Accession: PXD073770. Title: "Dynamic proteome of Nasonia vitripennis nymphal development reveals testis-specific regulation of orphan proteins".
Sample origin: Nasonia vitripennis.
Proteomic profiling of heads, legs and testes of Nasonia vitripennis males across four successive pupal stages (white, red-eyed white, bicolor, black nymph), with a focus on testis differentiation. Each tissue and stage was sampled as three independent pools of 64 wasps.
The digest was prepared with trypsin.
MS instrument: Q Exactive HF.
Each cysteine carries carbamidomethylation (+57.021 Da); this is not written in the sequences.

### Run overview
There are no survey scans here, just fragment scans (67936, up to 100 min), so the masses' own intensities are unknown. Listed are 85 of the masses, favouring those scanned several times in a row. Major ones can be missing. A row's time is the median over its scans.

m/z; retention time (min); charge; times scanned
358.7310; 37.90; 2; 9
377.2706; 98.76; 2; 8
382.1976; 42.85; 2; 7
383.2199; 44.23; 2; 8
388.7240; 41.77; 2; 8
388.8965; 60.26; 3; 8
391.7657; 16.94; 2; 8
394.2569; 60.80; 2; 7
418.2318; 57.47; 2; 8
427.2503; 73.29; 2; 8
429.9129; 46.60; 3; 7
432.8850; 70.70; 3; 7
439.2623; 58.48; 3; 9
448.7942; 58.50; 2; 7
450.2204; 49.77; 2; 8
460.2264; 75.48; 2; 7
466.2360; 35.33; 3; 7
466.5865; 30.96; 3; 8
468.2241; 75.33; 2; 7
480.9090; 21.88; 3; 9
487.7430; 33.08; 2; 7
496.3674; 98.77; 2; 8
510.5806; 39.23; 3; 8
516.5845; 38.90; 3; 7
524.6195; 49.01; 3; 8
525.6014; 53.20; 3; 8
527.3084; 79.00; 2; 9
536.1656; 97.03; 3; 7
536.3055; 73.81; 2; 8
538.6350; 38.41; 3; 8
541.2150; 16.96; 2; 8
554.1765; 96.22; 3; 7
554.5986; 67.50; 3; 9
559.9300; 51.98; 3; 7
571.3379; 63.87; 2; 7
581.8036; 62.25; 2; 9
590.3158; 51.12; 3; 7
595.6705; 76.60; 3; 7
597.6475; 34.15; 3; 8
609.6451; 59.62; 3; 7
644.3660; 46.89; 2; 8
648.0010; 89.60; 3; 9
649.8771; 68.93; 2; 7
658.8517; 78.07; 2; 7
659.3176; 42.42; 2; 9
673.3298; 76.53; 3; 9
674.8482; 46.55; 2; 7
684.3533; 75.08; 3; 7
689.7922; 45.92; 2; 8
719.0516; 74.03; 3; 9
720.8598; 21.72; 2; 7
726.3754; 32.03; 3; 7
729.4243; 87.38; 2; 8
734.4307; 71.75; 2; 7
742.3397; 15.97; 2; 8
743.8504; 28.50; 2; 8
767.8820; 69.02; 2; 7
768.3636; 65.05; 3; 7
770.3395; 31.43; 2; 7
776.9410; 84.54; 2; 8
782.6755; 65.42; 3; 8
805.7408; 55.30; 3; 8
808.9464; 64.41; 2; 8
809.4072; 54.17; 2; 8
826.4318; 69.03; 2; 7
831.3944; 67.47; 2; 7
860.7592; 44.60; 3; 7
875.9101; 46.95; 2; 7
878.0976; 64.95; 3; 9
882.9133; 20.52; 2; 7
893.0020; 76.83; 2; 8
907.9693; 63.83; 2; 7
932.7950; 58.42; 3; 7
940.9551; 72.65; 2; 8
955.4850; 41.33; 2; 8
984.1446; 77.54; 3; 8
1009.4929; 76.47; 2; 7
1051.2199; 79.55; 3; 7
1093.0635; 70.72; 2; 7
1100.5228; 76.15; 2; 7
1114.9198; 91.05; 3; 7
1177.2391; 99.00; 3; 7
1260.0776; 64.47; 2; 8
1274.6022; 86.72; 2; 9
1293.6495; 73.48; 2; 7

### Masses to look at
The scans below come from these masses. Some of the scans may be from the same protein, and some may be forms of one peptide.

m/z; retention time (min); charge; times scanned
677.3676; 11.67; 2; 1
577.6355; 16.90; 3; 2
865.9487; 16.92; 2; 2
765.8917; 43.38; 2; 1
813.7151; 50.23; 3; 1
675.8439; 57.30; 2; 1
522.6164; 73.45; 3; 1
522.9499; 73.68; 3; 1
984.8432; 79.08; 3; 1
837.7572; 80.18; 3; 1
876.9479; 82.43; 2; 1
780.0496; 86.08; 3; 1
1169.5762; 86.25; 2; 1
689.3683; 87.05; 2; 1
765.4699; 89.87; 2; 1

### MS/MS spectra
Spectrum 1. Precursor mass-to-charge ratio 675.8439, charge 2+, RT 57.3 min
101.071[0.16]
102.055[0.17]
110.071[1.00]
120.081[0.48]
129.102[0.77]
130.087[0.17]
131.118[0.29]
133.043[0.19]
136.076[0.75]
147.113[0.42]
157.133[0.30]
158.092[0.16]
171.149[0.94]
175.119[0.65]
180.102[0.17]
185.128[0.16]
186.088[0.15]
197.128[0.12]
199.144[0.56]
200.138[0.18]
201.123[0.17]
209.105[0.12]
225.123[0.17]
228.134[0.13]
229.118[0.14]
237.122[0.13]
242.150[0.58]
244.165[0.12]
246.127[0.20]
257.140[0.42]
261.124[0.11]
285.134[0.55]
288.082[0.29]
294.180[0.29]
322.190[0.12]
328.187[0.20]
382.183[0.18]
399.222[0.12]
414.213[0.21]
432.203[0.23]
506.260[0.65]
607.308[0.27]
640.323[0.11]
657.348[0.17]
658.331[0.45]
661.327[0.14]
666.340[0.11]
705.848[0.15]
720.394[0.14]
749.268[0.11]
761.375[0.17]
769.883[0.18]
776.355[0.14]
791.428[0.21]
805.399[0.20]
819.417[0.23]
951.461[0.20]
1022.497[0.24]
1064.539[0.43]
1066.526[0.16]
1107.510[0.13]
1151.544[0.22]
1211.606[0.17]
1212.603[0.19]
Explained peaks: y1 +K at 147.11, y2 +F at 294.18, y4 +PD at 506.26, y5 +T at 607.31, y6 +L at 720.39, y7 +A at 791.43, y8 +C at 951.46, y9 +A at 1022.50, y10 +E at 1151.54, b2 +VV at 199.14, b3 +E at 328.19, b4 +A at 399.22, y1-H2O at 129.10, y1-NH3 at 130.09, a2 at 171.15, prec-H2O^2 at 666.34, immonium E at 102.06, immonium F at 120.08, immonium C(cam) at 133.04
Ranked matches:
1) VVEACALTPDFK with an M+1 precursor (99%)
Source protein: ABC-type glutathione-S-conjugate transporter (A0A7M7M264)

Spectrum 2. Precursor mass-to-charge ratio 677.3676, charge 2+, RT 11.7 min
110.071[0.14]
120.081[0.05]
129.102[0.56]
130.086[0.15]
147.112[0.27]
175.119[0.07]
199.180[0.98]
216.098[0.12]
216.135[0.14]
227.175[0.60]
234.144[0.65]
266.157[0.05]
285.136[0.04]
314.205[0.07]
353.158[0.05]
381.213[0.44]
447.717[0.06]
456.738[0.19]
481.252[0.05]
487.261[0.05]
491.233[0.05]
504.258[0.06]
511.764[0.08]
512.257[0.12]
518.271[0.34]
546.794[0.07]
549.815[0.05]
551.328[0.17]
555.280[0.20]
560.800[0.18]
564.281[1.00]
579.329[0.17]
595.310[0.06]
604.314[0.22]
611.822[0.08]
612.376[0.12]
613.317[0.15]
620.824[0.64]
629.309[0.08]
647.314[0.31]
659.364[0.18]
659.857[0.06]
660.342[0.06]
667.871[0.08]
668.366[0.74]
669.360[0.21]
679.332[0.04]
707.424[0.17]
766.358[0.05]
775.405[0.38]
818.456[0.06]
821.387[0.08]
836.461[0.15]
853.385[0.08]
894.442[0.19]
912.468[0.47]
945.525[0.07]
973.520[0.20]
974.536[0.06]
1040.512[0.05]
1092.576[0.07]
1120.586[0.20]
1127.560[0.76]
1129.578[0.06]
Explained peaks: y1 +K at 147.11, y2 +S at 234.14, y3 +F at 381.21, y4 +H at 518.27, y5 +E at 647.31, y6 +K at 775.41, y7 +H at 912.47, y7^2 at 456.74, y9 +SQ at 1127.56, y9^2 at 564.28, y10^2 +L at 620.82, b2 +IL at 227.18, b3 +S at 314.21, b5 +QH at 579.33, b6 +K at 707.42, b7 +E at 836.46, b8 +H at 973.52, b8^2 at 487.26, b9 +F at 1120.59, b9^2 at 560.80, b10^2 +S at 604.31, y1-H2O at 129.10, y1-NH3 at 130.09, y2-H2O at 216.14, y5-H2O at 629.31, y8-H2O^2 at 511.76, y8-NH3^2 at 512.26, y9-H2O^2 at 555.28, y10-H2O^2 at 611.82, b7-H2O at 818.46, b10-H2O^2 at 595.31, a2 at 199.18, a5 at 551.33, a8 at 945.53, prec-H2O^2 at 668.37, int. SQ at 216.10, int. HF at 285.14, int. SQH at 353.16, int. SQHK at 481.25, immonium H at 110.07, immonium F at 120.08
Ranked matches:
1) ILSQHKEHFSK (99%)
Source protein: T-complex protein 1 subunit beta (A0A7M7LNN9)

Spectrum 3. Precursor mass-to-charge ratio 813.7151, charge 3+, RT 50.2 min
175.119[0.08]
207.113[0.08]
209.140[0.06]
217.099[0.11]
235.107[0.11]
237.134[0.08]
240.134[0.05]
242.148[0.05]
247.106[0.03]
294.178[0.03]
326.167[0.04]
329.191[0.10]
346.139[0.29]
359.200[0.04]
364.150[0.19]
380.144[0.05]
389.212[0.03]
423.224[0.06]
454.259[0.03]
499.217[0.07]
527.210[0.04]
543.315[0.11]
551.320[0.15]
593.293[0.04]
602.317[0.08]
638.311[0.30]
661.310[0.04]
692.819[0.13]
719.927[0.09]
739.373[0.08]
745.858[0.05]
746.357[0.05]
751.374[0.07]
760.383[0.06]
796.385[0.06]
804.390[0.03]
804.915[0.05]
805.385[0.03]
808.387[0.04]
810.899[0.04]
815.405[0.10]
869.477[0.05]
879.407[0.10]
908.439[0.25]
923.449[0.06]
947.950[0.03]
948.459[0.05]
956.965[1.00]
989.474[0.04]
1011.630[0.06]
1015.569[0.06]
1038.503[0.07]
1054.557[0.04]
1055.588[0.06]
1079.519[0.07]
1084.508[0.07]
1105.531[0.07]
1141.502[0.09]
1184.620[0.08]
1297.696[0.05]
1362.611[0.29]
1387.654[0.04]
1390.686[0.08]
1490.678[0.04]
Explained peaks: y1 +R at 175.12, y3 +PS at 359.20, y7 at 751.37, y10 +PEQ at 1105.53, y12 +PC at 1362.61, y13^2 +K at 745.86, y16^2 +PVE at 908.44, y17^2 +P at 956.97, y18^2 +Y at 1038.50, b2 +FS at 235.11, b3 +E at 364.15, b4 +Y at 527.21, y17-H2O^2 at 947.95, y17-NH3^2 at 948.46, b2-H2O at 217.10, b3-H2O at 346.14, b15-H2O^2 at 879.41, a2 at 207.11, a4 at 499.22, int. SEY at 380.14, int. PPVE at 423.22, int. PPVEK at 551.32, y13^2 M+1 at 746.36
Ranked matches:
1) FSEYPPVEKPCPEQSASFPSR (99%)
Source protein: ABC-type glutathione-S-conjugate transporter (A0A7M7M264)

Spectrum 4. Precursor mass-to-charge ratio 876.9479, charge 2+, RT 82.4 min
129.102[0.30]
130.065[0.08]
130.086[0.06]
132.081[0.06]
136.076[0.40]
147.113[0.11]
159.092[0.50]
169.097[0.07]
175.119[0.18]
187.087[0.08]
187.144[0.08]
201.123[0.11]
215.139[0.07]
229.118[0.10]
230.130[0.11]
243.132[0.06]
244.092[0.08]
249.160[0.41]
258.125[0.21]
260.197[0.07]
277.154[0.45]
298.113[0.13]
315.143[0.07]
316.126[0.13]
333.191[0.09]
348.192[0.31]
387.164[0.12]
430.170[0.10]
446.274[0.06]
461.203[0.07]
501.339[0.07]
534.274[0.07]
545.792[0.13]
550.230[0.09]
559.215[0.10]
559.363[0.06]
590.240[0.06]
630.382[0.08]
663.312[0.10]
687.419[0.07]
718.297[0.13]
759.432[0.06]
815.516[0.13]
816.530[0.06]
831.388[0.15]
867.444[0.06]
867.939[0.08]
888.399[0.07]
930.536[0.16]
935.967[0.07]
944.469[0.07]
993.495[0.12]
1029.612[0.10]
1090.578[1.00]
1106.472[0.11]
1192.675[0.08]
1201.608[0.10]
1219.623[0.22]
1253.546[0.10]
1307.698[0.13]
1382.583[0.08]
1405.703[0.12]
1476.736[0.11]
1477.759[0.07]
Explained peaks: y1 +K at 147.11, y2 +L at 260.20, y4 +QI at 501.34, y5 +E at 630.38, y9 at 1090.58, y9^2 at 545.79, y10 +E at 1219.62, y11 +W at 1405.70, y12 +A at 1476.74, b2 +LY at 277.15, b3 +A at 348.19, b4 +W at 534.27, b5 +E at 663.31, y1-H2O at 129.10, y1-NH3 at 130.09, y10-H2O at 1201.61, a2 at 249.16, prec-H2O^2 at 867.94, int. AW-CO at 230.13, int. AW at 258.13, int. WE at 316.13, int. AWE at 387.16, int. EPSF at 461.20, int. YAWE at 550.23, immonium Y at 136.08, immonium W at 159.09
Ranked matches:
1) LYAWEPSFEEQILK (99%)
Source protein: ABC-type glutathione-S-conjugate transporter (A0A7M7M264)

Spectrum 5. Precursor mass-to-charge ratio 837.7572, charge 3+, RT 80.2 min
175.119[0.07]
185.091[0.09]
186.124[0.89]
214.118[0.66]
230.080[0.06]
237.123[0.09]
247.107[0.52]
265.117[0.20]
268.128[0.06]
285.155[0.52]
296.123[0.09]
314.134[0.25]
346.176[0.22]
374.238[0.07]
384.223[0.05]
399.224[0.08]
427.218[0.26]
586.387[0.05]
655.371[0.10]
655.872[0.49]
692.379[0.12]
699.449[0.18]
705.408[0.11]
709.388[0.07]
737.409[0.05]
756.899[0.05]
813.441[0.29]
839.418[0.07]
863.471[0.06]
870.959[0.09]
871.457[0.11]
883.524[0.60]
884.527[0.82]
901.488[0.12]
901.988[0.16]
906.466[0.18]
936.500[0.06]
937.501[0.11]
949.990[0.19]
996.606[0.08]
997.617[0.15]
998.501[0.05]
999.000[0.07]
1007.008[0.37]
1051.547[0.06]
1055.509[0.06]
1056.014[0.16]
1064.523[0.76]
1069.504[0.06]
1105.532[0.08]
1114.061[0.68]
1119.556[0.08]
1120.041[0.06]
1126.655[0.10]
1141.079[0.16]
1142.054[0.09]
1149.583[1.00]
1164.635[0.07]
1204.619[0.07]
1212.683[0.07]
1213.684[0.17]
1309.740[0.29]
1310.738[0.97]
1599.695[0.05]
Explained peaks: y1 +R at 175.12, y6 at 699.45, y11^2 at 692.38, y12^2 +E at 756.90, y13^2 +L at 813.44, y14^2 +D at 870.96, y15^2 +A at 906.47, y16^2 +S at 949.99, y17^2 +N at 1007.01, y18^2 +D at 1064.52, y19^2 +V at 1114.06, y20^2 +A at 1149.58, b2 +NV at 214.12, b3 +A at 285.16, b4 +V at 384.22, y7-NH3^2 at 399.22, y17-NH3^2 at 998.50, y18-H2O^2 at 1055.51, y18-NH3^2 at 1056.01, b3-NH3 at 268.13, a2 at 186.12, y14^2 M+1 at 871.46, y17-NH3^2 M+1 at 999.00
Ranked matches:
1) NVAVDNSADLEHFREDLLNIAR (99%)
Source protein: T-complex protein 1 subunit beta (A0A7M7LNN9)
Further peaks fit a co-eluting peptide: YTVPSELPAELVNIK [z=2] - b2 at 265.12, y3 at 374.24, y5 at 586.39, y8 at 883.52, y9 at 996.61, y11 at 1212.68, y12 at 1309.74

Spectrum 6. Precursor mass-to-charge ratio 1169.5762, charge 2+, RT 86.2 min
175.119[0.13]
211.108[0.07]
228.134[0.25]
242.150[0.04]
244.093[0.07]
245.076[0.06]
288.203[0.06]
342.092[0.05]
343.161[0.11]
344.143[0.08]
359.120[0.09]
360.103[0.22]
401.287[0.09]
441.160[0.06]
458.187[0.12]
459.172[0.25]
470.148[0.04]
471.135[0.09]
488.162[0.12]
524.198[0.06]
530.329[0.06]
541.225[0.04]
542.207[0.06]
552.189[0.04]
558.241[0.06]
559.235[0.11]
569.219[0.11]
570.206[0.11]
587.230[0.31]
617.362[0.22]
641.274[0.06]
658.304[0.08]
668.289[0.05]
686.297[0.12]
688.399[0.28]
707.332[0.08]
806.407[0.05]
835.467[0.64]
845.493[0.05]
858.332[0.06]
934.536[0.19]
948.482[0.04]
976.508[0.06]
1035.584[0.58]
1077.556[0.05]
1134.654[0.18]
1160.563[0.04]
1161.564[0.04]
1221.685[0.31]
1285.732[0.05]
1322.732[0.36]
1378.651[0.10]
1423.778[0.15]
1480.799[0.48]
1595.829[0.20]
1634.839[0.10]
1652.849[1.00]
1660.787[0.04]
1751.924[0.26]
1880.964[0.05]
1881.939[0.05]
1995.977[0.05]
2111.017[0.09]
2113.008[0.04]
Explained peaks: y1 +R at 175.12, y2 +L at 288.20, y3 +L at 401.29, y4 +E at 530.33, y5 +S at 617.36, y6 +A at 688.40, y7 +F at 835.47, y8 +V at 934.54, y9 +T at 1035.58, y10 +V at 1134.65, y11 +S at 1221.69, y12 +T at 1322.73, y13 +T at 1423.78, y14 +G at 1480.80, y15 +D at 1595.83, y16 +G at 1652.85, y17 +V at 1751.92, y18 +E at 1880.96, y19 +D at 1995.98, y20 +D at 2111.02, b2 +VQ at 228.13, b3 +D at 343.16, b4 +D at 458.19, b5 +E at 587.23, b6 +V at 686.30, y16-H2O at 1634.84, b2-NH3 at 211.11, b4-NH3 at 441.16, b5-H2O at 569.22, b5-NH3 at 570.21, b6-H2O at 668.29, a5 at 559.24, a6 at 658.30, prec-H2O^2 at 1160.56, int. QD at 244.09, int. DE at 245.08, int. DDE-H2O at 342.09, int. DEV at 344.14, int. QDD at 359.12, int. DDE at 360.10, int. DDEV at 459.17, int. QDDE at 488.16
Ranked matches:
1) VQDDEVGDGTTSVTVFASELLR (99%)
Source protein: T-complex protein 1 subunit beta (A0A7M7LNN9)

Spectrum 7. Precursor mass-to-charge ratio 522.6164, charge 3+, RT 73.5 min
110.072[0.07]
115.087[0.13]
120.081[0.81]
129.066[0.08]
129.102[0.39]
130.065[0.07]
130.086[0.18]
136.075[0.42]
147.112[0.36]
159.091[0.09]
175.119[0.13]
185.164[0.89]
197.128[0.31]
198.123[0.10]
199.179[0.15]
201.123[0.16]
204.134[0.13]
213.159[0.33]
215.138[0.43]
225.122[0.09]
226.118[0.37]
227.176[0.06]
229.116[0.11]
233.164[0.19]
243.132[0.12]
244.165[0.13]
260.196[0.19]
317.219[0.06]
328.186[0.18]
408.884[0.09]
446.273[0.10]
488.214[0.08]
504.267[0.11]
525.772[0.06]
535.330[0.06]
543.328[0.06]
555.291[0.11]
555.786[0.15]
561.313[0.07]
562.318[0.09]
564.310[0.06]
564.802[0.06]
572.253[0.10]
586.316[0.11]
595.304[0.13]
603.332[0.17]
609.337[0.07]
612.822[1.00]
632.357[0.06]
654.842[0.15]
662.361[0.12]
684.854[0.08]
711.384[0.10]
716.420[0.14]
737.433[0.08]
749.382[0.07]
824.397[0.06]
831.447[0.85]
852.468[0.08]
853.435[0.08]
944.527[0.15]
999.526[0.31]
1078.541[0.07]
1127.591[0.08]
Explained peaks: y1 +K at 147.11, y2 +L at 260.20, y3 +W at 446.27, y4 +Y at 609.34, y5 +K at 737.43, y6 +D at 852.47, y7 +F at 999.53, y8 +Q at 1127.59, y9^2 +P at 612.82, y9^3 at 408.88, y10^2 +V at 662.36, b2 +EI at 243.13, y1-H2O at 129.10, y1-NH3 at 130.09, y8-H2O^2 at 555.29, y8-NH3^2 at 555.79, b2-H2O at 225.12, a2 at 215.14, int. VP at 197.13, int. PQ-CO at 198.12, int. PQ at 226.12, int. PQFD at 488.21, immonium F at 120.08, immonium Y at 136.08, immonium W at 159.09
Ranked matches:
1) EIVPQFDKYWLK (99%)
Source protein: ABC-type glutathione-S-conjugate transporter (A0A7M7M264)
Further peaks fit a co-eluting peptide: VLDIVDELK [z=2] - b2 at 213.16, b3 at 328.19, y4 at 504.27, y5 at 603.33, y6 at 716.42, y7 at 831.45, y8 at 944.53

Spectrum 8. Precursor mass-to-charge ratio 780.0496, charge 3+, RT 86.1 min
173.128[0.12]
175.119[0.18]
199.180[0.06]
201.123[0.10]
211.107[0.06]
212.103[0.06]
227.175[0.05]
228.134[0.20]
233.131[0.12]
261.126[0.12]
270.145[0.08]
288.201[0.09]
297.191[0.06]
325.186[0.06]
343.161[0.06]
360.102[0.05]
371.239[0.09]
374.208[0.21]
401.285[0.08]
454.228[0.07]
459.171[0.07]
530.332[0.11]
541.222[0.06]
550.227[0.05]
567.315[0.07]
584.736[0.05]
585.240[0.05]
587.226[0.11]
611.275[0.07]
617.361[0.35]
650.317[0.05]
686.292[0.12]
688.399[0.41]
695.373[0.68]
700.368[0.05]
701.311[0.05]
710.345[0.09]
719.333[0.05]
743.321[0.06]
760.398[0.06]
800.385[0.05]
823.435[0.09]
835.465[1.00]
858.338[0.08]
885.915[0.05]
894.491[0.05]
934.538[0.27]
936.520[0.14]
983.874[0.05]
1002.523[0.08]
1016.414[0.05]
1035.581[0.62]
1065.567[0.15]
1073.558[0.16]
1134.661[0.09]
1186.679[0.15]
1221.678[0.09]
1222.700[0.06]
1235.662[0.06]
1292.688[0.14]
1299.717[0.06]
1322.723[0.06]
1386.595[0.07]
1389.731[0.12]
The same neutral mass as scan 6, at another charge and at about the same time. Recurring here: scan 6's y5, y6, y7, y8, y9, y10, y11 and y12.
Explained peaks: y1 +R at 175.12, y2 +L at 288.20, y3 +L at 401.29, y4 +E at 530.33, y5 +S at 617.36, y6 +A at 688.40, y7 +F at 835.47, y8 +V at 934.54, y9 +T at 1035.58, y10 +V at 1134.66, y11 +S at 1221.68, y12 +T at 1322.72, b2 +VQ at 228.13, b3 +D at 343.16, b5 +DE at 587.23, b6 +V at 686.29, b7 +G at 743.32, b8 +D at 858.34, b10 +GT at 1016.41, b2-NH3 at 211.11, b14-H2O at 1386.60, int. VT-CO at 173.13, int. LL-CO at 199.18, int. VT at 201.12, int. LL at 227.18, int. DDE at 360.10, int. DDEV at 459.17
Ranked matches:
1) VQDDEVGDGTTSVTVFASELLR (99%)
Source protein: T-complex protein 1 subunit beta (A0A7M7LNN9)

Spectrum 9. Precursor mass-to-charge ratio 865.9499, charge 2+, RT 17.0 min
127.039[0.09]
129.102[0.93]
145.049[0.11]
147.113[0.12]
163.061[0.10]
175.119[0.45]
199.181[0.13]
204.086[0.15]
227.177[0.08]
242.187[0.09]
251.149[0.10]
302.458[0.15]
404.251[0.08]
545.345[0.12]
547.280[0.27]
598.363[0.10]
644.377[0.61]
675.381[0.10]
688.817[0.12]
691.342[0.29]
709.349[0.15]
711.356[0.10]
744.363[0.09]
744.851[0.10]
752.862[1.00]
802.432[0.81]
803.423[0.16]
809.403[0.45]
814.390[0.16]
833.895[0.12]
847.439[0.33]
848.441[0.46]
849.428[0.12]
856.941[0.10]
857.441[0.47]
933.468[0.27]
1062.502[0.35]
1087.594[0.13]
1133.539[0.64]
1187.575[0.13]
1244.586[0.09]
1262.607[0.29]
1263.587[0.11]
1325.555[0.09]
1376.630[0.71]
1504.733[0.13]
Explained peaks: y1 +R at 175.12, y5 at 547.28, y6 +K at 675.38, y8 +EE at 933.47, y9 +E at 1062.50, y10 +A at 1133.54, y11 +E at 1262.61, y12 +N at 1376.63, y12^2 at 688.82, y13 +K at 1504.73, y13^2 at 752.86, y14^2 +L at 809.40, b2 +IL at 227.18, b5 +KNE at 598.36, y11-H2O at 1244.59, y13-NH3^2 at 744.36, a2 at 199.18, prec-H2O^2 at 856.94, prec-NH3^2 at 857.44, int. LK at 242.19
Ranked matches:
1) ILKNEAEEEKAETAR (99%)
Source protein: T-complex protein 1 subunit beta (A0A7M7LNN9)

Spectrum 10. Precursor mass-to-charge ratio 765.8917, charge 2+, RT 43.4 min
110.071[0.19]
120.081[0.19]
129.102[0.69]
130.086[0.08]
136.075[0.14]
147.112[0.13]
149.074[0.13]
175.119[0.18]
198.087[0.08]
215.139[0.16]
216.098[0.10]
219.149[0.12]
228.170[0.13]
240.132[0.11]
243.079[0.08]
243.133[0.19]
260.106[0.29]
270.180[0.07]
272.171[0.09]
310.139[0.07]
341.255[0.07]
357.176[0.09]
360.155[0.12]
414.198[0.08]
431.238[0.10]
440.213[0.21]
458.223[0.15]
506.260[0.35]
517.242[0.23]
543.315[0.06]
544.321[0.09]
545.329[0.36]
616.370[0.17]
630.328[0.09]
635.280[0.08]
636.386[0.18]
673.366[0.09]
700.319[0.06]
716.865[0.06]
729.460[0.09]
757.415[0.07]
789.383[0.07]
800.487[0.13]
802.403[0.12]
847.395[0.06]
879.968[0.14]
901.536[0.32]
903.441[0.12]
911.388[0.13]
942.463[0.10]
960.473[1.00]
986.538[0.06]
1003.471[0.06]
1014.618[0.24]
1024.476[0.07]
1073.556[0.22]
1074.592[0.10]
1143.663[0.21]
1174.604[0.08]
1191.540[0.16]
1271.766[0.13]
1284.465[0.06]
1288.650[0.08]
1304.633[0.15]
Explained peaks: y1 +R at 175.12, y3 +QQ at 431.24, y4 +L at 544.32, y5 +E at 673.37, y6 +E at 802.40, y8 +GT at 960.47, y9 +I at 1073.56, y10 +T at 1174.60, y11 +N at 1288.65, b2 +LE at 243.13, b3 +N at 357.18, b4 +T at 458.22, y8-H2O at 942.46, b4-H2O at 440.21, a2 at 215.14
Ranked matches:
1) LENTIGTEELQQR (99%)
Source protein: ABC-type glutathione-S-conjugate transporter (A0A7M7M264)
Further peaks fit a co-eluting peptide: MQKEITALAPSTIK [z=2] - y1 at 147.11, b2 at 260.11, b4 at 517.24, y5 at 545.33, b5 at 630.33, y8 at 800.49, y9 at 901.54, b9 at 986.54, y10 at 1014.62, y11 at 1143.66

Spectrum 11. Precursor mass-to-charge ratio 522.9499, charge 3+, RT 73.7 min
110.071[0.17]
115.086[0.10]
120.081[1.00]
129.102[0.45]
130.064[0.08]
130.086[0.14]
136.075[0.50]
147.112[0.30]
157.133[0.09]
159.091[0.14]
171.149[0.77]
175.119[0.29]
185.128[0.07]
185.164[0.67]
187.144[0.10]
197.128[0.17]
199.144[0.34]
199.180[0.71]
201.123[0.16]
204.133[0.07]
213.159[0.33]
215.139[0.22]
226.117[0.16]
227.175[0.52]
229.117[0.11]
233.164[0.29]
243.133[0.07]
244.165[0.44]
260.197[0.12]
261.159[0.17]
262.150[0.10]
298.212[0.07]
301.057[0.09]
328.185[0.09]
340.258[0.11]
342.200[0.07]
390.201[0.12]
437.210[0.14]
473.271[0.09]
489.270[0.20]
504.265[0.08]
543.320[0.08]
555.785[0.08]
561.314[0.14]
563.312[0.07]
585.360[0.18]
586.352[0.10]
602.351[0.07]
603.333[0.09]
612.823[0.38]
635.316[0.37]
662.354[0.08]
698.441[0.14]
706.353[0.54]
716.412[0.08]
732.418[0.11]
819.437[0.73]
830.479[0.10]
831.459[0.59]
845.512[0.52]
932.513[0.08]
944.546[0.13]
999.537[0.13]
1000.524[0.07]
Explained peaks: y1 +K at 147.11, y2 +L at 260.20, y7 at 999.54, y9^2 +PQ at 612.82, y10^2 +V at 662.35, b2 +EI at 243.13, b3 +V at 342.20, y1-H2O at 129.10, y1-NH3 at 130.09, y8-NH3^2 at 555.79, a2 at 215.14, immonium F at 120.08, immonium Y at 136.08, immonium W at 159.09
Ranked matches:
1) EIVPQFDKYWLK with an M+1 precursor (65%)
2) something unlisted (35%)
Source protein: ABC-type glutathione-S-conjugate transporter (A0A7M7M264), if the peptide is right

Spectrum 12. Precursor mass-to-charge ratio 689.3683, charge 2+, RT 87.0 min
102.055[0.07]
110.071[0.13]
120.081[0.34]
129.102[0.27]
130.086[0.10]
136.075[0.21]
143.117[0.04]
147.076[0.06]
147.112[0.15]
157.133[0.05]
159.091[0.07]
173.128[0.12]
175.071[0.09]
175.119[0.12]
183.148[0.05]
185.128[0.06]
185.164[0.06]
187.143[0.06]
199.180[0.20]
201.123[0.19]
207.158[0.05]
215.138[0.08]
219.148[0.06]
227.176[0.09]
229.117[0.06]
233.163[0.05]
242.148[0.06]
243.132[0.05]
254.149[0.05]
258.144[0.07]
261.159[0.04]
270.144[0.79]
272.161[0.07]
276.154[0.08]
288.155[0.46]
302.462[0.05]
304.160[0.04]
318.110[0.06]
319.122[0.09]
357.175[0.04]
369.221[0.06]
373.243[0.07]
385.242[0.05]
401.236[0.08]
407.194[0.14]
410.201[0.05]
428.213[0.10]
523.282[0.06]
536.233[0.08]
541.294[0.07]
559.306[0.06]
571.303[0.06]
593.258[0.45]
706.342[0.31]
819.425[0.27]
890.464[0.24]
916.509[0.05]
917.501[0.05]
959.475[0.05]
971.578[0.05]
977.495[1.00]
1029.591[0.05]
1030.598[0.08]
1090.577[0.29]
Explained peaks: y1 +K at 147.11, y2 +E at 276.15, y3 +M at 407.19, y4 +E at 536.23, y5 +G at 593.26, y6 +L at 706.34, y7 +L at 819.43, y8 +A at 890.46, y9 +S at 977.50, y10 +I at 1090.58, b2 +SS at 175.07, b3 +L at 288.16, b4 +I at 401.24, b6 +SA at 559.31, y1-H2O at 129.10, y1-NH3 at 130.09, y2-H2O at 258.14, y9-H2O at 959.48, b3-H2O at 270.14, b6-H2O at 541.29, a2 at 147.08, a4 at 373.24, int. AL-CO at 157.13, int. SL-CO at 173.13, int. AL at 185.13, int. LI-CO at 199.18, int. SL at 201.12, int. LI at 227.18, int. ISA-H2O at 254.15, int. ISA at 272.16, int. GEM at 318.11, int. LISA at 385.24, immonium E at 102.06
Ranked matches:
1) SSLISALLGEMEK (99%)
Source protein: ABC-type glutathione-S-conjugate transporter (A0A7M7M264)

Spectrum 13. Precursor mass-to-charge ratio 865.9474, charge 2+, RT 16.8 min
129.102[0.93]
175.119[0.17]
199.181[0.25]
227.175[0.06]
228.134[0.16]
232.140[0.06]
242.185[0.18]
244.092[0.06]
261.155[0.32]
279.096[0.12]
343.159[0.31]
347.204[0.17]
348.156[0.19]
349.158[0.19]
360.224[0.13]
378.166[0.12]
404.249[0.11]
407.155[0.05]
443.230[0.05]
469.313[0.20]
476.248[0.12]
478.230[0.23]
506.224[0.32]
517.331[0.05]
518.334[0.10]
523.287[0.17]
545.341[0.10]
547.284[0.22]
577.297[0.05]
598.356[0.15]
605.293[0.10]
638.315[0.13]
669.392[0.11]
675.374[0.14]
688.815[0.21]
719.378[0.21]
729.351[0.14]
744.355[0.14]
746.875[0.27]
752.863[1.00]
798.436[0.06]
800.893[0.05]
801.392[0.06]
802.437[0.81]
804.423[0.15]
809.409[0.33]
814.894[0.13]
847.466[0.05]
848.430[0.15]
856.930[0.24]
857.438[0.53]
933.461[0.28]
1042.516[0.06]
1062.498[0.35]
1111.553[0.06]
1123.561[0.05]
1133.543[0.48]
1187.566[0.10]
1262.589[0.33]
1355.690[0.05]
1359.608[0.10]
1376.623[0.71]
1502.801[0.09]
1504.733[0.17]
Same precursor as scan 9 and at about the same time. Recurring here: that scan's y9, y10, y11, y12, y12^2, y13, y13^2 and y14^2.
Explained peaks: y1 +R at 175.12, y3 +TA at 347.20, y4 +E at 476.25, y5 +A at 547.28, y6 +K at 675.37, y7 +E at 804.42, y8 +E at 933.46, y9 +E at 1062.50, y10 +A at 1133.54, y11 +E at 1262.59, y12 +N at 1376.62, y12^2 at 688.82, y13 +K at 1504.73, y13^2 at 752.86, y14^2 +L at 809.41, b2 +IL at 227.18, b4 +KN at 469.31, b5 +E at 598.36, b6 +A at 669.39, b7 +E at 798.44, y12-NH3 at 1359.61, y13-NH3^2 at 744.36, y14-NH3^2 at 800.89, a2 at 199.18, prec-NH3^2 at 857.44, int. LK at 242.19, int. NE at 244.09, y14-NH3^2 M+1 at 801.39
Ranked matches:
1) ILKNEAEEEKAETAR (99%)
Source protein: T-complex protein 1 subunit beta (A0A7M7LNN9)

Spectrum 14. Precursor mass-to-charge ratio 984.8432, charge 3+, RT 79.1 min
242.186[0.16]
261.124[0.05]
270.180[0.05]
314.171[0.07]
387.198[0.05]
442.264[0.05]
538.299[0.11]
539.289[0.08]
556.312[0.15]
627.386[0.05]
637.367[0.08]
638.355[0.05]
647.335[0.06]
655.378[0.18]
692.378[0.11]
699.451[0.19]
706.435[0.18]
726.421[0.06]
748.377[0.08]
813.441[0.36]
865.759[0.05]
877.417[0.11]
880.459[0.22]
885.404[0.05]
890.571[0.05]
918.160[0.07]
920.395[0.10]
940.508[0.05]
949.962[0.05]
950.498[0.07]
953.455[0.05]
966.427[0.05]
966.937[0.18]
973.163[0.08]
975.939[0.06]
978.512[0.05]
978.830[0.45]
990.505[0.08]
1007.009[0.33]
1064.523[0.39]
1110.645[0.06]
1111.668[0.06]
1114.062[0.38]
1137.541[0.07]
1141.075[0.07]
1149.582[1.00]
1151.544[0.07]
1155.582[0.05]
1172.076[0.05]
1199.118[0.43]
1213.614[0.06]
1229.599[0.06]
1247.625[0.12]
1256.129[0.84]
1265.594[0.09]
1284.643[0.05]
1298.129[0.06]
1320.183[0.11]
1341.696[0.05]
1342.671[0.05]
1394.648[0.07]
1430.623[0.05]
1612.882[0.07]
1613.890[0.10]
Against scan 5, the neutral mass is about 441.26 Da heavier. The peaks in common include that scan's y6, y11^2, y13^2, y17^2, y18^2, y19^2 and y20^2. Moved by the same mass: scan 5's b2 to 655.38 (b6 here), b3 to 726.42 (b7 here).
Explained peaks: y6 at 699.45, y11^2 at 692.38, y13^2 +LE at 813.44, y17^2 at 1007.01, y18^2 +D at 1064.52, y19^2 +V at 1114.06, y20^2 +A at 1149.58, y21^2 +V at 1199.12, y22^2 +N at 1256.13, y23^2 +K at 1320.18, y23^3 at 880.46, b3 +EAL at 314.17, b4 +K at 442.26, b5 +N at 556.31, b6 +V at 655.38, b7 +A at 726.42, b9 +VD at 940.51, y12-NH3^2 at 748.38, y20-NH3^2 at 1141.08, y22-NH3^2 at 1247.63, b5-H2O at 538.30, b5-NH3 at 539.29, b6-H2O at 637.37, b6-NH3 at 638.36, a6 at 627.39, prec-H2O^3 at 978.83, int. LK at 242.19, int. VAV at 270.18
Ranked matches:
1) EALKNVAVDNSADLEHFREDLLNIAR (90%)
Source protein: T-complex protein 1 subunit beta (A0A7M7LNN9)
Further peaks fit a co-eluting peptide: SVEM[+15.9949]LEQM[+15.9949]IETGMNVAR [z=2] - y8 at 877.42, y9 at 990.51, y10 at 1137.54, y11 at 1265.59, y12 at 1394.65

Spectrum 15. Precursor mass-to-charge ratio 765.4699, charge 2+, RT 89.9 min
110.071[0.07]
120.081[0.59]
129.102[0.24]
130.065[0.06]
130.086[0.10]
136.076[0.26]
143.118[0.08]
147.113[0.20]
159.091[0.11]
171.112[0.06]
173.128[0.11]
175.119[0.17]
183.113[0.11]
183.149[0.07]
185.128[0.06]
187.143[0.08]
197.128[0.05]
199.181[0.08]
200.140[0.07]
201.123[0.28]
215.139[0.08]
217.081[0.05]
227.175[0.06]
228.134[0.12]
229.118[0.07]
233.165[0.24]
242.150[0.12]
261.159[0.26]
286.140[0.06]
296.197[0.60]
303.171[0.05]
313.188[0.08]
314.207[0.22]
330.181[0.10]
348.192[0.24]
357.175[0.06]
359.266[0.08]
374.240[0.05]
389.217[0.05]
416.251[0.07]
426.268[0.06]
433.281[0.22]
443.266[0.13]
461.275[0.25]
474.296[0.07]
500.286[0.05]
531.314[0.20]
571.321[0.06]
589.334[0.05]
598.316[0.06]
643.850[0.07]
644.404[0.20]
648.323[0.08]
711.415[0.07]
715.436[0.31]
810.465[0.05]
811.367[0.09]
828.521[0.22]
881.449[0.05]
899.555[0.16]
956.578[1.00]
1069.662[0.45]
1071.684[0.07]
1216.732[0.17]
Explained peaks: y1 +K at 147.11, y3 +LV at 359.27, y4 +D at 474.30, y5 +G at 531.31, y6 +I at 644.40, y7 +A at 715.44, y8 +I at 828.52, y9 +A at 899.56, y10 +G at 956.58, y11 +I at 1069.66, y12 +F at 1216.73, b2 +LS at 201.12, b3 +L at 314.21, b4 +F at 461.28, y1-H2O at 129.10, y1-NH3 at 130.09, b2-H2O at 183.11, b3-H2O at 296.20, b4-H2O at 443.27, a2 at 173.13, a4 at 433.28, int. IG-CO at 143.12, int. IG at 171.11, int. AI at 185.13, int. DL at 229.12, int. LF-CO at 233.17, int. IGA at 242.15, int. LF at 261.16, int. IGD at 286.14, int. GAIA at 313.19, int. SLF-H2O at 330.18, int. SLF at 348.19, int. AIGD at 357.18, int. FIGA at 389.22, immonium F at 120.08
Ranked matches:
1) LSLFIGAIAIGDLVK (99%)
Source protein: T-complex protein 1 subunit beta (A0A7M7LNN9)

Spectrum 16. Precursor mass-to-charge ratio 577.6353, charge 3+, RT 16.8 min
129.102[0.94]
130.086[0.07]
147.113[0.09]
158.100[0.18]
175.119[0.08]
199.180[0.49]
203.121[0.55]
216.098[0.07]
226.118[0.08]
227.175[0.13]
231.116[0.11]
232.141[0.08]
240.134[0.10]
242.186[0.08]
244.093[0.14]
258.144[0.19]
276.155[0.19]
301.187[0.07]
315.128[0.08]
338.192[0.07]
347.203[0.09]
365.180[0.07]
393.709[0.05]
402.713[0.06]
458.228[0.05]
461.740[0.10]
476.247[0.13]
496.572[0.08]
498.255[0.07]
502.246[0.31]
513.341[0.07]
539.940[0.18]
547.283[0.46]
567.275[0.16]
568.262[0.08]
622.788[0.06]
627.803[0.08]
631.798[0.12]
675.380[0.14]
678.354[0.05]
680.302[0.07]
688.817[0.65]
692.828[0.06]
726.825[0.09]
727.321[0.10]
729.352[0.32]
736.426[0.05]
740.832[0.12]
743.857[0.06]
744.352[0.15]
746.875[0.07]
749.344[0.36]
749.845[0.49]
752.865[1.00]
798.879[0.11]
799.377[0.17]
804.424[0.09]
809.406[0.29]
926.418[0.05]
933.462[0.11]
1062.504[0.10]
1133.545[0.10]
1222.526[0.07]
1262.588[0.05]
The same neutral mass as scan 9, in a different charge state and at about the same time. The peaks in common include scan 9's y6, y8, y9, y10, y11, y12^2, y13^2 and y14^2.
Explained peaks: y1 +R at 175.12, y3 +TA at 347.20, y4 +E at 476.25, y5 +A at 547.28, y6 +K at 675.38, y6^2 at 338.19, y7 +E at 804.42, y7^2 at 402.71, y8 +E at 933.46, y9 +E at 1062.50, y10 +A at 1133.55, y10^2 at 567.28, y11 +E at 1262.59, y11^2 at 631.80, y12^2 +N at 688.82, y13^2 +K at 752.87, y13^3 at 502.25, y14^2 +L at 809.41, y14^3 at 539.94, b2 +IL at 227.18, y7-H2O^2 at 393.71, y11-H2O^2 at 622.79, y12-NH3^2 at 680.30, y13-H2O^2 at 743.86, y13-NH3^2 at 744.35, a2 at 199.18, int. NE-CO at 216.10, int. EK-H2O at 240.13, int. LK at 242.19, int. NE at 244.09, int. EK at 258.14, int. NEA at 315.13, int. EEKA at 458.23
Ranked matches:
1) ILKNEAEEEKAETAR (99%)
Source protein: T-complex protein 1 subunit beta (A0A7M7LNN9)

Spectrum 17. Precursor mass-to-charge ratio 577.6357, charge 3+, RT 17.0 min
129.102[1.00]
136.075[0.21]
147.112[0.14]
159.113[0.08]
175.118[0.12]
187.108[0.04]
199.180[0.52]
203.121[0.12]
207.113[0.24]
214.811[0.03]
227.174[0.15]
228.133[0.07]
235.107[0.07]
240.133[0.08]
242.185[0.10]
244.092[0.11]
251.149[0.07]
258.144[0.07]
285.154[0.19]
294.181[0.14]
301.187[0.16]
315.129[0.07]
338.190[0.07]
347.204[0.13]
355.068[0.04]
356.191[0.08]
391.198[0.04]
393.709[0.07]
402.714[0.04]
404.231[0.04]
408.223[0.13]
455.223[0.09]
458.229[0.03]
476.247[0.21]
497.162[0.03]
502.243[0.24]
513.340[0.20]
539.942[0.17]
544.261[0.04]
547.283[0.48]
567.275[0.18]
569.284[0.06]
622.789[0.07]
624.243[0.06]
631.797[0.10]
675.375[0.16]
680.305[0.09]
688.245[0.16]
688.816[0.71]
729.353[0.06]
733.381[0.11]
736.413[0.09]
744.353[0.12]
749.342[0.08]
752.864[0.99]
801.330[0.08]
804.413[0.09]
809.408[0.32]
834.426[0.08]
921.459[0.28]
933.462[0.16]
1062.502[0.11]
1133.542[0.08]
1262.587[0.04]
The same neutral mass as scan 9, at another charge and at about the same time. Recurring here: scan 9's y6, y8, y9, y10, y11, y12^2, y13^2 and y14^2.
Explained peaks: y1 +R at 175.12, y3 +TA at 347.20, y4 +E at 476.25, y5 +A at 547.28, y6 +K at 675.38, y6^2 at 338.19, y7 +E at 804.41, y7^2 at 402.71, y8 +E at 933.46, y9 +E at 1062.50, y10 +A at 1133.54, y10^2 at 567.28, y11 +E at 1262.59, y11^2 at 631.80, y12^2 +N at 688.82, y13^2 +K at 752.86, y13^3 at 502.24, y14^2 +L at 809.41, y14^3 at 539.94, b2 +IL at 227.17, y4-H2O at 458.23, y7-H2O^2 at 393.71, y11-H2O^2 at 622.79, y12-NH3^2 at 680.31, y13-NH3^2 at 744.35, a2 at 199.18, int. EK-H2O at 240.13, int. LK at 242.19, int. NE at 244.09, int. EK at 258.14, int. NEA at 315.13
Ranked matches:
1) ILKNEAEEEKAETAR (99%)
Source protein: T-complex protein 1 subunit beta (A0A7M7LNN9)

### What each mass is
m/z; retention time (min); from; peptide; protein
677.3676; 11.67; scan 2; ILSQHKEHFSK; T-complex protein 1 subunit beta (A0A7M7LNN9)
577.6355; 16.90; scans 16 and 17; ILKNEAEEEKAETAR; T-complex protein 1 subunit beta (A0A7M7LNN9)
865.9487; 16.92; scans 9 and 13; ILKNEAEEEKAETAR; T-complex protein 1 subunit beta (A0A7M7LNN9)
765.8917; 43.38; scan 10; LENTIGTEELQQR; ABC-type glutathione-S-conjugate transporter (A0A7M7M264)
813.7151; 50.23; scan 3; FSEYPPVEKPCPEQSASFPSR; ABC-type glutathione-S-conjugate transporter (A0A7M7M264)
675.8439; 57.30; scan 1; VVEACALTPDFK with an M+1 precursor; ABC-type glutathione-S-conjugate transporter (A0A7M7M264)
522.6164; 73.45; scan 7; EIVPQFDKYWLK; ABC-type glutathione-S-conjugate transporter (A0A7M7M264)
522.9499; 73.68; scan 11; EIVPQFDKYWLK with an M+1 precursor (uncertain); ABC-type glutathione-S-conjugate transporter (A0A7M7M264), if the peptide is right
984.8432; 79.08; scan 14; EALKNVAVDNSADLEHFREDLLNIAR; T-complex protein 1 subunit beta (A0A7M7LNN9)
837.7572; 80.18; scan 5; NVAVDNSADLEHFREDLLNIAR; T-complex protein 1 subunit beta (A0A7M7LNN9)
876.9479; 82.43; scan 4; LYAWEPSFEEQILK; ABC-type glutathione-S-conjugate transporter (A0A7M7M264)
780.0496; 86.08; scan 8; VQDDEVGDGTTSVTVFASELLR; T-complex protein 1 subunit beta (A0A7M7LNN9)
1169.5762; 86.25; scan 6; VQDDEVGDGTTSVTVFASELLR; T-complex protein 1 subunit beta (A0A7M7LNN9)
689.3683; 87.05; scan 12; SSLISALLGEMEK; ABC-type glutathione-S-conjugate transporter (A0A7M7M264)
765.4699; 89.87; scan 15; LSLFIGAIAIGDLVK; T-complex protein 1 subunit beta (A0A7M7LNN9)

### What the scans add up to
- Scans 1, 3, 4, 7, 10 and 12: 6 peptides of ABC-type glutathione-S-conjugate transporter (A0A7M7M264). These scans cover residues 194-214, 248-259, 508-521, 674-686, 729-740 and 882-894 of its 1547 residues. Scan 11 may belong here too.
- Scans 2, 5, 6, 8, 9, 13, 14, 15, 16 and 17: 6 peptides of T-complex protein 1 subunit beta (A0A7M7LNN9). These scans cover residues 9-38, 89-110, 138-163 and 170-180 of its 534 residues.